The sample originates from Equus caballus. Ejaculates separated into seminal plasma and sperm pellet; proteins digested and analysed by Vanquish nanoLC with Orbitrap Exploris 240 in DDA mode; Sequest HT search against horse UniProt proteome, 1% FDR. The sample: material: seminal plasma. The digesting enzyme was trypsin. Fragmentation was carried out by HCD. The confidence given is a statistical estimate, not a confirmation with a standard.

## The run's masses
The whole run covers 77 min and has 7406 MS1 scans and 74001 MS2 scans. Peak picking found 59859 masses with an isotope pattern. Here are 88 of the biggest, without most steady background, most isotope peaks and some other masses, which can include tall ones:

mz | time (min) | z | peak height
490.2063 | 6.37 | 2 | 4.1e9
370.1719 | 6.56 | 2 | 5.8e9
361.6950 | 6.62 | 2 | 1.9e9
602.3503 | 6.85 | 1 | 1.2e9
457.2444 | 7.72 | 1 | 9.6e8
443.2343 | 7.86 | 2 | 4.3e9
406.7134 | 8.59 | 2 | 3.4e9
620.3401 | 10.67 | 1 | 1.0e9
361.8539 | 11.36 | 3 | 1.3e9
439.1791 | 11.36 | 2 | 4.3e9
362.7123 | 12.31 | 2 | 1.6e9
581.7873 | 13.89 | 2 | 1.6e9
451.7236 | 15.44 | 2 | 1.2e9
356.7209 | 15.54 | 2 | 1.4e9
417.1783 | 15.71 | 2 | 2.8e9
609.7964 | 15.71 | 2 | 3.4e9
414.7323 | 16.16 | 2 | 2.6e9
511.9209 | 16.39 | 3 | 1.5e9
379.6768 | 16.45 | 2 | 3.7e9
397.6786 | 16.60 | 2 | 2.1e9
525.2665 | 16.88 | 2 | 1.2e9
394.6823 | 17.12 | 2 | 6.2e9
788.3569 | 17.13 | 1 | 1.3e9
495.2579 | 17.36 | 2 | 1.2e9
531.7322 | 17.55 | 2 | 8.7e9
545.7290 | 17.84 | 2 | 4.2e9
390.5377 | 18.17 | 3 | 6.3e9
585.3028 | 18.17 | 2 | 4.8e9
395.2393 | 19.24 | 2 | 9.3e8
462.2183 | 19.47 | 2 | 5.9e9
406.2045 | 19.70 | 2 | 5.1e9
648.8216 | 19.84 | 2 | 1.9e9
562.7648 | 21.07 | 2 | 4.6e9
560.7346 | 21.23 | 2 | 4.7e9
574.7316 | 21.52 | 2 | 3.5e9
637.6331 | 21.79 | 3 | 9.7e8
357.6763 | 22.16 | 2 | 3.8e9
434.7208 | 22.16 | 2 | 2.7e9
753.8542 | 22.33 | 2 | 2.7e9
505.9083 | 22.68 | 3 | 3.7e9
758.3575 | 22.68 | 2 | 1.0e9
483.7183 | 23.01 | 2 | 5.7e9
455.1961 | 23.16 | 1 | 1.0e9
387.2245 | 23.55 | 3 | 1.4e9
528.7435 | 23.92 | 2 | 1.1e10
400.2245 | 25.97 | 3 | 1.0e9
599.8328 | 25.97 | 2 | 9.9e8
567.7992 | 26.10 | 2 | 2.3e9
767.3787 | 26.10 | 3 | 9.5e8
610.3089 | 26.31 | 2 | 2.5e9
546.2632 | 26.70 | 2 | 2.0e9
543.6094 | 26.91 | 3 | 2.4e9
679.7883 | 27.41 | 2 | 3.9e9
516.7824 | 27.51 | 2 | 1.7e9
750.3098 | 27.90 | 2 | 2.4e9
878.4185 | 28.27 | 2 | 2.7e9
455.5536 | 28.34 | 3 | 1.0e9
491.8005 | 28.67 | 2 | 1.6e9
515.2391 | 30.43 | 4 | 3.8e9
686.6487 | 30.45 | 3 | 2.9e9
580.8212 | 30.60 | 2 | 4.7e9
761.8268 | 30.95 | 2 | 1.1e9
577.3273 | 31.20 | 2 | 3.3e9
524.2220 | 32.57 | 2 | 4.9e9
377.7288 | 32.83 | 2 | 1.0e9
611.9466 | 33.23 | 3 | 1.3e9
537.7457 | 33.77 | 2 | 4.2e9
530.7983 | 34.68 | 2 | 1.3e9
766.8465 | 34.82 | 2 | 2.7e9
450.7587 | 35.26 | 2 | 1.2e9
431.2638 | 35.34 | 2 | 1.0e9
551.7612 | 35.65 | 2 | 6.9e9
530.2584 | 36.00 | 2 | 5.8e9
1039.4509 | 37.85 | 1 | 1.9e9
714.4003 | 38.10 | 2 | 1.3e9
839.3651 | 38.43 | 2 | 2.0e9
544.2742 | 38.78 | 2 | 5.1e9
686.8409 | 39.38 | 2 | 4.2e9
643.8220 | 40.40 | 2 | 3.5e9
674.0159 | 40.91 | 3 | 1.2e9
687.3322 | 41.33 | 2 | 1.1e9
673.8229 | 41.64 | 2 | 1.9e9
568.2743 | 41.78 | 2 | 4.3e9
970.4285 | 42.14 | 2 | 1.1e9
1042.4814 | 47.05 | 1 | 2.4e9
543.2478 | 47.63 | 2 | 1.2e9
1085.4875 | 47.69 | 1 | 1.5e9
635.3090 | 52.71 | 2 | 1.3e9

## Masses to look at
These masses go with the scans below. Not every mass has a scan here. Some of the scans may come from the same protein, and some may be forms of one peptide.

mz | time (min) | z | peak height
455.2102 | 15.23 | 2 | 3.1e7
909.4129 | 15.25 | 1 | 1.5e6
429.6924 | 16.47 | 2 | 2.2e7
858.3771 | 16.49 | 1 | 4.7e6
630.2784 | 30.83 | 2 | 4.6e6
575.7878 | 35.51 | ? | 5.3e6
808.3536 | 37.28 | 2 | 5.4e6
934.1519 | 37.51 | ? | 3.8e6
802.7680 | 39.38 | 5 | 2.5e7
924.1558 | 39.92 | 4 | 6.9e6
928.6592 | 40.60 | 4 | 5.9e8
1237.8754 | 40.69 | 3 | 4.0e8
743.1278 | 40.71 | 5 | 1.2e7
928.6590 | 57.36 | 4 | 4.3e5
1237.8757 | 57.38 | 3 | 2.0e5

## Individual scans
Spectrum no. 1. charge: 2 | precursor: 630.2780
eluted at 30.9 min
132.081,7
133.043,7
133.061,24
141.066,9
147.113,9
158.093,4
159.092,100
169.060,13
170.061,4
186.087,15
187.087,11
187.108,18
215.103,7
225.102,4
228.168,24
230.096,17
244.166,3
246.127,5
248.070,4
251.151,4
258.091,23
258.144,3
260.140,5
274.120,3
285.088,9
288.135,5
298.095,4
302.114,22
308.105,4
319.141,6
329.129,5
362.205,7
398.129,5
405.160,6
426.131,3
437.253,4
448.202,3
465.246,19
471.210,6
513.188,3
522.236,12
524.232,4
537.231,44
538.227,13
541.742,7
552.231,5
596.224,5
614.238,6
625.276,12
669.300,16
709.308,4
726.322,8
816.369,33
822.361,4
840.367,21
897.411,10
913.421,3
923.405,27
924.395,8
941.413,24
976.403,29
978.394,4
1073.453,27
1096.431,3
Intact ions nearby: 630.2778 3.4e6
Suggested sequence: DVLHC[Carbamidomethyl]TNTWN
Certainty: 99%
Other contenders: nothing close
Protein: Kazal-like domain-containing protein (LOC106781590, A0A3Q2I1A3)
Annotation: 159.092 -> imm(W) | 923.405 -> b8-H2O | 941.413 -> b8 | 133.061 -> y1 | 302.114 -> y2-NH3 | 840.367 -> b7 | 465.246 -> b4 | 187.108 -> a2 | 625.276 -> b5 | 924.395 -> b8-NH3 | 726.322 -> b6 | 133.043 -> imm(C(cam)) | 215.103 -> b2 | 319.141 -> y2 | 471.210 -> b8^2 | 288.135 -> internal TW | 260.140 -> internal TW-CO | 822.361 -> b7-H2O | 437.253 -> a4 | 298.095 -> internal HC[Carbamidomethyl] | 251.151 -> internal LH | 513.188 -> internal HC[Carbamidomethyl]TN | 913.421 -> a8

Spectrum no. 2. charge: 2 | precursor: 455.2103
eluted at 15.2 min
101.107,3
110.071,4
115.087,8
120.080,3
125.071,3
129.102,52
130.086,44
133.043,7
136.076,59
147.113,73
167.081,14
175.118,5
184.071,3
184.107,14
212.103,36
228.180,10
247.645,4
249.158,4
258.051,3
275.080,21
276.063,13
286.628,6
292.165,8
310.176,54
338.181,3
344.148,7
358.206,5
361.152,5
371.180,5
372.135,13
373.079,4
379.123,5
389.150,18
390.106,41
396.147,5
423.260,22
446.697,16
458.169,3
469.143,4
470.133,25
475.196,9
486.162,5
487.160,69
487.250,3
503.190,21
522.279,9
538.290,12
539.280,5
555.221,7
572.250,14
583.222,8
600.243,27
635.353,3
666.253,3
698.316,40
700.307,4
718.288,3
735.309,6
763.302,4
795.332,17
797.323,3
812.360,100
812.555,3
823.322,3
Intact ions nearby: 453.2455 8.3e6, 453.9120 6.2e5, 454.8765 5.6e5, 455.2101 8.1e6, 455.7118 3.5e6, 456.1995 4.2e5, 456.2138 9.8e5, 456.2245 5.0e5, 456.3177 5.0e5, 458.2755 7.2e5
Suggested sequence: PNC[Carbamidomethyl]DIYK
Certainty: 99%
Other contenders: nothing close
Protein: Kazal-like domain-containing protein (LOC106781590, A0A3Q2I1A3)
Annotation: 812.360 -> y6 | 147.113 -> y1 | 487.160 -> b4 | 136.076 -> imm(Y) | 310.176 -> y2 | 129.102 -> y1-H2O | 130.086 -> y1-NH3 | 390.106 -> internal NC[Carbamidomethyl]D | 698.316 -> y5 | 212.103 -> b2 | 600.243 -> b5 | 470.133 -> b4-NH3 | 423.260 -> y3 | 275.080 -> internal NC[Carbamidomethyl] | 503.190 -> internal NC[Carbamidomethyl]DI | 389.150 -> internal C[Carbamidomethyl]DI | 795.332 -> y6-NH3 | 446.697 -> prec-NH3^2 | 572.250 -> a5 | 184.107 -> a2 | 276.063 -> internal C[Carbamidomethyl]D | 372.135 -> b3 | 538.290 -> y4 | 292.165 -> y2-H2O | 583.222 -> b5-NH3 | 133.043 -> imm(C(cam)) | 735.309 -> a6 | 763.302 -> b6 | 101.107 -> imm(K)

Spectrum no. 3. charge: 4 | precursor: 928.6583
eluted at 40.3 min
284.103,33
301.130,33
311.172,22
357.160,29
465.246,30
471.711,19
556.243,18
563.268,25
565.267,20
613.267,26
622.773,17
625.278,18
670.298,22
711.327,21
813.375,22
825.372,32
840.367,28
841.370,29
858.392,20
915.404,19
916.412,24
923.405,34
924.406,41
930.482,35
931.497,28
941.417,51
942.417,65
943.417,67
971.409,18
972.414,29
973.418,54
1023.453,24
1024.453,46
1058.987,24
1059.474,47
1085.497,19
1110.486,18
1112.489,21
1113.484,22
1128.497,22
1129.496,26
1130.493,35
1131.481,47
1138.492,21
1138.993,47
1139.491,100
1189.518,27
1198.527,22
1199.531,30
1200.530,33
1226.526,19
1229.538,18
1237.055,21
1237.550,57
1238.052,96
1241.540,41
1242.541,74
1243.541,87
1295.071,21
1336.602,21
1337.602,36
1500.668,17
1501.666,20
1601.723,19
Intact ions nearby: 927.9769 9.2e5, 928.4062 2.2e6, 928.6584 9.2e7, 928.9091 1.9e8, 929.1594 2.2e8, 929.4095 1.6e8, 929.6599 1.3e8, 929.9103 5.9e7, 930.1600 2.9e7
Against scan 1, the neutral mass is about 2452.06 Da heavier. Recurring here: that scan's b4, b5, b7 and b8.
Suggested sequence: DVLHC[Carbamidomethyl]TNTWNPVC[Carbamidomethyl]ATDDITYHNIC[Carbamidomethyl]TFC[Carbamidomethyl]QQK
Certainty: 90%
Other contenders: nothing close
Protein: Kazal-like domain-containing protein (LOC106781590, A0A3Q2I1A3)
Annotation: 941.417 -> b8 | 924.406 -> y22^3 | 1241.540 -> b10 | 923.405 -> b8-H2O | 1199.531 -> y29^3 | 465.246 -> b4 | 841.370 -> b7 M+1 | 840.367 -> b7 | 563.268 -> y4 | 1198.527 -> y9 | 625.278 -> b5 | 971.409 -> y7

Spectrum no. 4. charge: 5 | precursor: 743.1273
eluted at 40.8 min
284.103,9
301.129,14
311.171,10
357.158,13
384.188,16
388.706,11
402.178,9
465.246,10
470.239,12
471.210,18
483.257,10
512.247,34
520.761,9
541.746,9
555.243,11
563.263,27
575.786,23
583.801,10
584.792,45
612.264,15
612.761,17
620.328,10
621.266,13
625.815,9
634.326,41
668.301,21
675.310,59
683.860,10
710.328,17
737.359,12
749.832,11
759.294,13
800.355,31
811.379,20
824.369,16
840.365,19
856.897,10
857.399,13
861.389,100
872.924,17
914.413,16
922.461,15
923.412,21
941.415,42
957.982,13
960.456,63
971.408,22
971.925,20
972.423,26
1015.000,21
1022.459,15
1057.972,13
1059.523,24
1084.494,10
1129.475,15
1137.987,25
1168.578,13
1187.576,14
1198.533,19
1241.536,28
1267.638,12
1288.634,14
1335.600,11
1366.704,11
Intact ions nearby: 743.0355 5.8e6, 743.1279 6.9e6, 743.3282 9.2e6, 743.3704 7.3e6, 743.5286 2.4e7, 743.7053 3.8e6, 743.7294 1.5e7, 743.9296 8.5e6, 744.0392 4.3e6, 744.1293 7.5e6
Same neutral mass as scan 3, at another charge and at about the same time. Recurring here: scan 3's b4, b7, b8, b10, y4, y7 and y9.
Suggested sequence: DVLHC[Carbamidomethyl]TNTWNPVC[Carbamidomethyl]ATDDITYHNIC[Carbamidomethyl]TFC[Carbamidomethyl]QQK
Certainty: 99%
Other contenders: nothing close
Protein: Kazal-like domain-containing protein (LOC106781590, A0A3Q2I1A3)
Annotation: 941.415 -> b8 | 800.355 -> y12^2 | 1241.536 -> b10 | 563.263 -> y4 | 972.423 -> y15^2 M+1 | 1137.987 -> y18^2 | 971.408 -> y7 | 923.412 -> b8-H2O | 668.301 -> y10^2 | 971.925 -> y15^2 | 811.379 -> y6 | 1198.533 -> y9 | 840.365 -> b7 | 471.210 -> b8^2 | 710.328 -> y5 | 612.761 -> b10-NH3^2 | 914.413 -> y14^2 | 824.369 -> y20^3 | 1022.459 -> y16^2 | 612.264 -> b10-H2O^2 | 1129.475 -> y18-NH3^2 | 301.129 -> internal WN | 1057.972 -> y17^2 | 357.158 -> internal PVC[Carbamidomethyl] | 621.266 -> b10^2 | 857.399 -> y13^2 M+1 | 1335.600 -> y10 | 749.832 -> y11^2 | 555.243 -> b9-H2O^2 | 465.246 -> b4 | 856.897 -> y13^2 | 1084.494 -> y8 | 311.171 -> internal NPV | 402.178 -> internal NTW
Likely also present: TPNAVVGHYTQVVWYSSYR/3 at m/z 743.04, with 384.188 -> b4 | 483.257 -> b5 | 512.247 -> y4 | 675.310 -> y5 | 861.389 -> y6 | 960.456 -> y7 | 1059.523 -> y8 | 1168.578 -> b11 | 1267.638 -> b12 | 1288.634 -> y10 | 1366.704 -> b13

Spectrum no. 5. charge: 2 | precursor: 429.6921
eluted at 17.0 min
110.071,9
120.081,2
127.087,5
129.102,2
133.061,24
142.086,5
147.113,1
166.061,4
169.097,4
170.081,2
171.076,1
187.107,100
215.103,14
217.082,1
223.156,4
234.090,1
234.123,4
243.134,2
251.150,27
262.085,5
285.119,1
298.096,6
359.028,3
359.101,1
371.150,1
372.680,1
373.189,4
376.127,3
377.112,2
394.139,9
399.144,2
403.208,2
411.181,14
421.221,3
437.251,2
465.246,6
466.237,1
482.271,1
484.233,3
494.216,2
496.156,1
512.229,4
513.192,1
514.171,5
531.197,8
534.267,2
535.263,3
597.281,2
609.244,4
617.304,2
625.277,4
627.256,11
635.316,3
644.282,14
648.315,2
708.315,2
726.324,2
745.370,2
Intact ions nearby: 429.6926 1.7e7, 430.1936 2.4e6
Compared with scan 1, the neutral mass is about 401.17 Da lighter. The peaks in common include scan 1's b2, b4, b5, b6 and y1.
Suggested sequence: DVLHC[Carbamidomethyl]TN
Certainty: 98%
Other contenders: nothing close
Protein: Kazal-like domain-containing protein (LOC106781590, A0A3Q2I1A3)
Annotation: 187.107 -> a2 | 251.150 -> internal LH | 133.061 -> y1 | 215.103 -> b2 | 411.181 -> internal LHC[Carbamidomethyl] | 644.282 -> y5 | 627.256 -> y5-NH3 | 394.139 -> y3 | 110.071 -> imm(H) | 531.197 -> y4 | 465.246 -> b4 | 298.096 -> internal HC[Carbamidomethyl] | 514.171 -> y4-NH3 | 262.085 -> internal C[Carbamidomethyl]T | 625.277 -> b5 | 512.229 -> internal LHC[Carbamidomethyl]T | 223.156 -> internal LH-CO | 376.127 -> y3-H2O | 726.324 -> b6 | 377.112 -> y3-NH3 | 437.251 -> a4 | 708.315 -> b6-H2O | 597.281 -> a5 | 399.144 -> internal HC[Carbamidomethyl]T | 234.090 -> internal C[Carbamidomethyl]T-CO | 217.082 -> y2-NH3 | 513.192 -> y4-H2O

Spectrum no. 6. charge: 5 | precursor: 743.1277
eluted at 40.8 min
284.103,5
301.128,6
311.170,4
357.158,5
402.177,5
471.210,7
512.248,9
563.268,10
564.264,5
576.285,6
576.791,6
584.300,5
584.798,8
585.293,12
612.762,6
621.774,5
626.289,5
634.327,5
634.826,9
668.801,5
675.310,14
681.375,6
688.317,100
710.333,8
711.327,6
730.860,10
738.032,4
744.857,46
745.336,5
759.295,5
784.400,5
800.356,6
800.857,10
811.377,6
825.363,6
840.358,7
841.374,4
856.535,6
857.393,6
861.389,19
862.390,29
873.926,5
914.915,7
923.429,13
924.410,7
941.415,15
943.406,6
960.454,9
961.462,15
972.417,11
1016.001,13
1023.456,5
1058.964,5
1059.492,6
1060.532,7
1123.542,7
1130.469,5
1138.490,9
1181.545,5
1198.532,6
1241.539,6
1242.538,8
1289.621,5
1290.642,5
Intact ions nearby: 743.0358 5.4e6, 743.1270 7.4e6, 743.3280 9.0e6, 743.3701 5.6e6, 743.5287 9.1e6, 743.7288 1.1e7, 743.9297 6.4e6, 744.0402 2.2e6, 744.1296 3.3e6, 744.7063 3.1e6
The same neutral mass as scan 3, in a different charge state. Shared peaks include scan 3's b7, b8, b10, y4, y9 and y22^3.
Suggested sequence: DVLHC[Carbamidomethyl]TNTWNPVC[Carbamidomethyl]ATDDITYHNIC[Carbamidomethyl]TFC[Carbamidomethyl]QQK
Certainty: 90%
Other contenders: nothing close
Protein: Kazal-like domain-containing protein (LOC106781590, A0A3Q2I1A3)
Annotation: 862.390 -> y21^3 | 941.415 -> b8 | 563.268 -> y4 | 800.857 -> y12^2 M+1 | 710.333 -> y5 | 1242.538 -> b10 M+1 | 924.410 -> y22^3 | 471.210 -> b8^2 | 840.358 -> b7 | 811.377 -> y6 | 800.356 -> y12^2 | 1241.539 -> b10 | 1198.532 -> y9 | 612.762 -> b10-NH3^2
Likely also present: TPNAVVGHYTQVVWYSSYR/3 at m/z 743.04, with 512.248 -> y4 | 675.310 -> y5 | 861.389 -> y6 | 960.454 -> y7

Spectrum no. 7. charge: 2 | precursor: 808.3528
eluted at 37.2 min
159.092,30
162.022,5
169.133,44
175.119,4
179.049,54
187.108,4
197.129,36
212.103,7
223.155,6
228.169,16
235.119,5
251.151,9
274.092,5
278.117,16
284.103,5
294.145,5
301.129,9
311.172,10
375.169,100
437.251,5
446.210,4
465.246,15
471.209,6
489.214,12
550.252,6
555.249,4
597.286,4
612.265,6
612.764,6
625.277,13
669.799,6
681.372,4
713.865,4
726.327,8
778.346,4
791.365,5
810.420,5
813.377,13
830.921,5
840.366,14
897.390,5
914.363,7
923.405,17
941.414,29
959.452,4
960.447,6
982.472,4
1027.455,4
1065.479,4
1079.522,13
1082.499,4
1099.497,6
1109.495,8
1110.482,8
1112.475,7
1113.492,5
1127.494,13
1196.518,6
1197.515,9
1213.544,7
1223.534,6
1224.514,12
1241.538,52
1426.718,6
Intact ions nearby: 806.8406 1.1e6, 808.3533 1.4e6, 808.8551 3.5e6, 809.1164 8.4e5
Compared with scan 1, the neutral mass is about 356.15 Da heavier. The peaks in common include that scan's b4, b5, b6, b7, b8 and b8^2. Shifted by that mass: scan 1's y1 to 489.214 (y4 here).
Suggested sequence: DVLHC[Carbamidomethyl]TNTWNPVC[Carbamidomethyl]
Certainty: 99%
Other contenders: nothing close
Protein: Kazal-like domain-containing protein (LOC106781590, A0A3Q2I1A3)
Annotation: 375.169 -> y3 | 179.049 -> y1 | 1241.538 -> b10 | 169.133 -> internal PV-CO | 197.129 -> internal PV | 159.092 -> imm(W) | 941.414 -> b8 | 923.405 -> b8-H2O | 278.117 -> y2 | 465.246 -> b4 | 840.366 -> b7 | 625.277 -> b5 | 1127.494 -> b9 | 489.214 -> y4 | 1224.514 -> b10-NH3 | 311.172 -> internal NPV | 301.129 -> internal WN | 251.151 -> internal LH | 726.327 -> b6 | 212.103 -> internal NP | 1213.544 -> a10 | 669.799 -> b11^2 | 612.764 -> b10-NH3^2 | 612.265 -> b10-H2O^2 | 471.209 -> b8^2 | 1223.534 -> b10-H2O | 1099.497 -> a9 | 223.155 -> internal LH-CO | 437.251 -> a4 | 597.286 -> a5 | 555.249 -> b9-H2O^2 | 187.108 -> a2

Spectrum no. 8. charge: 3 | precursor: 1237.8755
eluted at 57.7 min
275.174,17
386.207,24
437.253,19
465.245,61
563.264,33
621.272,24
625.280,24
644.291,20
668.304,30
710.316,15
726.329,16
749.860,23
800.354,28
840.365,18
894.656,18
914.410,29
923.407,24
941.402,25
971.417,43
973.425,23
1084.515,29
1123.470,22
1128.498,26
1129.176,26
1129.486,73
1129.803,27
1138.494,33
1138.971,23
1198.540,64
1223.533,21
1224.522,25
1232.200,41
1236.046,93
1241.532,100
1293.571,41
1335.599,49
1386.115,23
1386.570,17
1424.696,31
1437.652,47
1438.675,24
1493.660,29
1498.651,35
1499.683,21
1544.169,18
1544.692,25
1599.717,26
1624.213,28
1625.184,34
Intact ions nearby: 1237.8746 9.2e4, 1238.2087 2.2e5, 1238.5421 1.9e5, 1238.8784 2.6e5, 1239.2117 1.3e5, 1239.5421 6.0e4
Same neutral mass as scan 3, at another charge, but 17 min later. The peaks in common include that scan's b4, b5, b7, b8, b10, y4, y7 and y9.
Suggested sequence: DVLHC[Carbamidomethyl]TNTWNPVC[Carbamidomethyl]ATDDITYHNIC[Carbamidomethyl]TFC[Carbamidomethyl]QQK
Certainty: 99%
Other contenders: nothing close
Protein: Kazal-like domain-containing protein (LOC106781590, A0A3Q2I1A3)
Annotation: 1241.532 -> b10 | 1236.046 -> y20^2 | 1129.486 -> y18-NH3^2 | 1198.540 -> y9 | 465.245 -> b4 | 1335.599 -> y10 | 1437.652 -> b12 | 971.417 -> y7 | 1232.200 -> prec-NH3^3 | 1498.651 -> y11 | 563.264 -> y4 | 668.304 -> y10^2 | 914.410 -> y14^2 | 1493.660 -> y24^2 | 1624.213 -> y26^2 | 800.354 -> y12^2 | 1599.717 -> y12 | 941.402 -> b8 | 1224.522 -> b10-NH3 | 625.280 -> b5 | 923.407 -> b8-H2O | 621.272 -> b10^2 | 386.207 -> y3-NH3 | 1386.115 -> y22^2 | 1223.533 -> b10-H2O | 437.253 -> a4 | 840.365 -> b7 | 1544.169 -> y25^2 | 275.174 -> y2 | 726.329 -> b6 | 710.316 -> y5

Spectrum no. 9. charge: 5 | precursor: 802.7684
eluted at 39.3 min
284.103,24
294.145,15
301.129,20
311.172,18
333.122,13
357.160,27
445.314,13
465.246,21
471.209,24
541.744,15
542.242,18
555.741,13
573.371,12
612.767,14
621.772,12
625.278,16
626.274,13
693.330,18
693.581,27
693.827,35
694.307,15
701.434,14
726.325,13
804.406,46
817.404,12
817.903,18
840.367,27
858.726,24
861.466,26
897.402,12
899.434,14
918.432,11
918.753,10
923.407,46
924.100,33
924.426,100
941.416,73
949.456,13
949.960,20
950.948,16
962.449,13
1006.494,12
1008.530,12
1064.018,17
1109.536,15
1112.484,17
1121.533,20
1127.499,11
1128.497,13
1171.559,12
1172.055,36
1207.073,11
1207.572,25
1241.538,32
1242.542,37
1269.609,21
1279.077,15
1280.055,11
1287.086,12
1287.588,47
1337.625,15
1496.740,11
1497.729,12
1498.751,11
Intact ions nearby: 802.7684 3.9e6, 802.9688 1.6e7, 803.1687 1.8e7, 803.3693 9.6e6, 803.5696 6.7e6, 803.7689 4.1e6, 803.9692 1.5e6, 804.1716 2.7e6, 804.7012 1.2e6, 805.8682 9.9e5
Compared with scan 8, this peptide measures about 298.20 Da heavier. Shared peaks include that scan's b4, b5, b6, b7, b8 and b10. Moved by the same mass: that scan's y2 to 573.371 (y4 here), y4 to 861.466 (y6 here), y5 to 1008.530 (y7 here), y7 to 1269.609 (y9 here), y9 to 1496.740 (y11 here).
Suggested sequence: DVLHC[Carbamidomethyl]TNTWNPVC[Carbamidomethyl]ATDDITYHNIC[Carbamidomethyl]TFC[Carbamidomethyl]QQK[Carbamidomethyl]LK
Certainty: 65%
Other contenders: DVLHC[Carbamidomethyl]TNTWNPVC[Carbamidomethyl]ATDDITYHNIC[Carbamidomethyl]TFC[Carbamidomethyl]QQKLK[Carbamidomethyl] [5%]
The doubt is over which residue is modified.
Protein: Kazal-like domain-containing protein (LOC106781590, A0A3Q2I1A3), if the peptide is right
Annotation, assuming the first: 941.416 -> b8 | 923.407 -> b8-H2O | 1242.542 -> b10 M+1 | 1241.538 -> b10 | 357.160 -> internal PVC[Carbamidomethyl] | 840.367 -> b7 | 861.466 -> y6 | 1207.572 -> y19^2 M+1 | 471.209 -> b8^2 | 1269.609 -> y9 | 465.246 -> b4 | 949.960 -> y14^2 M+1 | 817.903 -> y12^2 M+1 | 311.172 -> internal NPV | 625.278 -> b5 | 701.434 -> y5 | 612.767 -> b10-NH3^2 | 555.741 -> b9-NH3^2 | 726.325 -> b6 | 949.456 -> y14^2 | 445.314 -> y3 | 333.122 -> internal C[Carbamidomethyl]AT | 1128.497 -> b9 M+1 | 1171.559 -> y18^2 | 817.404 -> y12^2 | 1287.086 -> y20^2 | 1008.530 -> y7 | 573.371 -> y4 | 1207.073 -> y19^2 | 1496.740 -> y11 | 1127.499 -> b9

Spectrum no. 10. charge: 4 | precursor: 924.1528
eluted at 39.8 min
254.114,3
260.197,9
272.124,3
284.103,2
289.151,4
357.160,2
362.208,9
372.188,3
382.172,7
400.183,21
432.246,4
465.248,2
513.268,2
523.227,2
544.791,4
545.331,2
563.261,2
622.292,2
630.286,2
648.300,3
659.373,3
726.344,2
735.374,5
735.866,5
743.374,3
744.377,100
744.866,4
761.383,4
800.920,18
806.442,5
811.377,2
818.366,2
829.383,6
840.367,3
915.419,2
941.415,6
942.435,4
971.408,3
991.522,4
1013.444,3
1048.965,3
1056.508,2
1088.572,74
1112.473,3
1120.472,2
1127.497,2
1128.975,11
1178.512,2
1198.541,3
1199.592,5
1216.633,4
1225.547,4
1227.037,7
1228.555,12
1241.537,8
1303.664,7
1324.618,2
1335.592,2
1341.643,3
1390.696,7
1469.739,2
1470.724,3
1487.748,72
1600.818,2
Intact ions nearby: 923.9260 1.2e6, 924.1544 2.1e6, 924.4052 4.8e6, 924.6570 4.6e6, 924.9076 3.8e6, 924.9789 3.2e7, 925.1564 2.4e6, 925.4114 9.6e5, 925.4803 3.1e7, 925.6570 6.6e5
Suggested sequence: DVLHC[Carbamidomethyl]TNTWNPVC[Carbamidomethyl]ATD[Dehydrated]DITYHNIC[Carbamidomethyl]TFC[Carbamidomethyl]QQK
Certainty: 10%
Other contenders: DVLHC[Carbamidomethyl]TNTWNPVC[Carbamidomethyl]ATDD[Dehydrated]ITYHNIC[Carbamidomethyl]TFC[Carbamidomethyl]QQK [10%]; DVLHC[Carbamidomethyl]TNTWNPVC[Carbamidomethyl]ATDDIT[Dehydrated]YHNIC[Carbamidomethyl]TFC[Carbamidomethyl]QQK [10%]; DVLHC[Carbamidomethyl]TNTWNPVC[Carbamidomethyl]AT[Dehydrated]DDITYHNIC[Carbamidomethyl]TFC[Carbamidomethyl]QQK [10%]
The doubt is over which residue is modified.
Protein: Kazal-like domain-containing protein (LOC106781590, A0A3Q2I1A3), if the peptide is right
Annotation, assuming the first: 1128.975 -> y18^2 | 1241.537 -> b10 | 1227.037 -> y20^2 | 941.415 -> b8 | 1048.965 -> y17^2 | 1198.541 -> y9 | 840.367 -> b7 | 1013.444 -> y16^2 | 971.408 -> y7 | 1335.592 -> y10 | 818.366 -> y20^3 | 1127.497 -> b9 | 1120.472 -> y18-NH3^2 | 563.261 -> y4 | 1178.512 -> y19^2 | 811.377 -> y6 | 465.248 -> b4

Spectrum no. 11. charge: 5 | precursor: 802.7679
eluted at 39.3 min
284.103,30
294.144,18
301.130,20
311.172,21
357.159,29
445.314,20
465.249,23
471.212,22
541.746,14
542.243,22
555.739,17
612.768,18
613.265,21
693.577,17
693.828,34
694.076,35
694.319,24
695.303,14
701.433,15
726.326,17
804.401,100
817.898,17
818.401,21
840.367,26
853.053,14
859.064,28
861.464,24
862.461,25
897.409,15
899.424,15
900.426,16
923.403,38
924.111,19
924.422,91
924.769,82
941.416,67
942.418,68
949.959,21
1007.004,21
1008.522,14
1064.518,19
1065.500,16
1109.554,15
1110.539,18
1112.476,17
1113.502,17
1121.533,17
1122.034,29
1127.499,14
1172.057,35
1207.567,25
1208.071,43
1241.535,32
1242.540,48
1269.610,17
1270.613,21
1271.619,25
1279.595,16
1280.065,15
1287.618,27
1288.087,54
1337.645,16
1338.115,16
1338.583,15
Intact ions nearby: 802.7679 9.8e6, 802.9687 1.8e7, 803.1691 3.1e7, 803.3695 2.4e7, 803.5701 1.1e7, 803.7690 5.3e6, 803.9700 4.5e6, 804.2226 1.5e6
Suggested sequence: DVLHC[Carbamidomethyl]TNTWNPVC[Carbamidomethyl]ATDDITYHNIC[Carbamidomethyl]TFC[Carbamidomethyl]QQK[Carbamidomethyl]LK
Certainty: 35%
Other contenders: nothing close
Protein: Kazal-like domain-containing protein (LOC106781590, A0A3Q2I1A3), if the peptide is right
Annotation: 942.418 -> b8 M+1 | 941.416 -> b8 | 1242.540 -> b10 M+1 | 923.403 -> b8-H2O | 1241.535 -> b10 | 357.159 -> internal PVC[Carbamidomethyl] | 840.367 -> b7 | 1271.619 -> y9 M+2 | 862.461 -> y6 M+1 | 861.464 -> y6 | 465.249 -> b4 | 471.212 -> b8^2 | 1270.613 -> y9 M+1 | 311.172 -> internal NPV | 445.314 -> y3 | 1269.610 -> y9 | 726.326 -> b6 | 555.739 -> b9-NH3^2 | 1338.583 -> b11 | 701.433 -> y5 | 1127.499 -> b9 | 1008.522 -> y7

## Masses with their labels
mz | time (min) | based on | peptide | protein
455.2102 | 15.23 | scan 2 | PNC[Carbamidomethyl]DIYK | Kazal-like domain-containing protein (A0A3Q2I1A3)
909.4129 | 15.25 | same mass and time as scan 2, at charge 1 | PNC[Carbamidomethyl]DIYK | Kazal-like domain-containing protein (A0A3Q2I1A3)
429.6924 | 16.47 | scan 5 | DVLHC[Carbamidomethyl]TN | Kazal-like domain-containing protein (A0A3Q2I1A3)
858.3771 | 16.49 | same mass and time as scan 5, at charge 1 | DVLHC[Carbamidomethyl]TN | Kazal-like domain-containing protein (A0A3Q2I1A3)
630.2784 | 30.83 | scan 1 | DVLHC[Carbamidomethyl]TNTWN | Kazal-like domain-containing protein (A0A3Q2I1A3)
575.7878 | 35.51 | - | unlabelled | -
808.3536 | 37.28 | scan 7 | DVLHC[Carbamidomethyl]TNTWNPVC[Carbamidomethyl] | Kazal-like domain-containing protein (A0A3Q2I1A3)
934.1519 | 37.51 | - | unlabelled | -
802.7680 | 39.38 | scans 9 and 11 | DVLHC[Carbamidomethyl]TNTWNPVC[Carbamidomethyl]ATDDITYHNIC[Carbamidomethyl]TFC[Carbamidomethyl]QQK[Carbamidomethyl]LK (uncertain) | Kazal-like domain-containing protein (A0A3Q2I1A3), if the peptide is right
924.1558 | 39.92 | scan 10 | DVLHC[Carbamidomethyl]TNTWNPVC[Carbamidomethyl]ATD[Dehydrated]DITYHNIC[Carbamidomethyl]TFC[Carbamidomethyl]QQK (only a guess) | Kazal-like domain-containing protein (A0A3Q2I1A3), if the peptide is right
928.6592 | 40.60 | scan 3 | DVLHC[Carbamidomethyl]TNTWNPVC[Carbamidomethyl]ATDDITYHNIC[Carbamidomethyl]TFC[Carbamidomethyl]QQK | Kazal-like domain-containing protein (A0A3Q2I1A3)
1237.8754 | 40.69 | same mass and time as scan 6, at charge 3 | DVLHC[Carbamidomethyl]TNTWNPVC[Carbamidomethyl]ATDDITYHNIC[Carbamidomethyl]TFC[Carbamidomethyl]QQK | Kazal-like domain-containing protein (A0A3Q2I1A3)
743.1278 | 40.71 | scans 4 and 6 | DVLHC[Carbamidomethyl]TNTWNPVC[Carbamidomethyl]ATDDITYHNIC[Carbamidomethyl]TFC[Carbamidomethyl]QQK | Kazal-like domain-containing protein (A0A3Q2I1A3)
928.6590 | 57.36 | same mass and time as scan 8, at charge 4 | DVLHC[Carbamidomethyl]TNTWNPVC[Carbamidomethyl]ATDDITYHNIC[Carbamidomethyl]TFC[Carbamidomethyl]QQK | Kazal-like domain-containing protein (A0A3Q2I1A3)
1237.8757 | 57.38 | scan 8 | DVLHC[Carbamidomethyl]TNTWNPVC[Carbamidomethyl]ATDDITYHNIC[Carbamidomethyl]TFC[Carbamidomethyl]QQK | Kazal-like domain-containing protein (A0A3Q2I1A3)

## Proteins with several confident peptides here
- Scans 1, 2, 3, 4, 5, 6, 7 and 8: 5 peptides of Kazal-like domain-containing protein (LOC106781590, A0A3Q2I1A3). These scans cover residues 117-153 of its 169 residues. Scans 9, 10 and 11 may belong here too.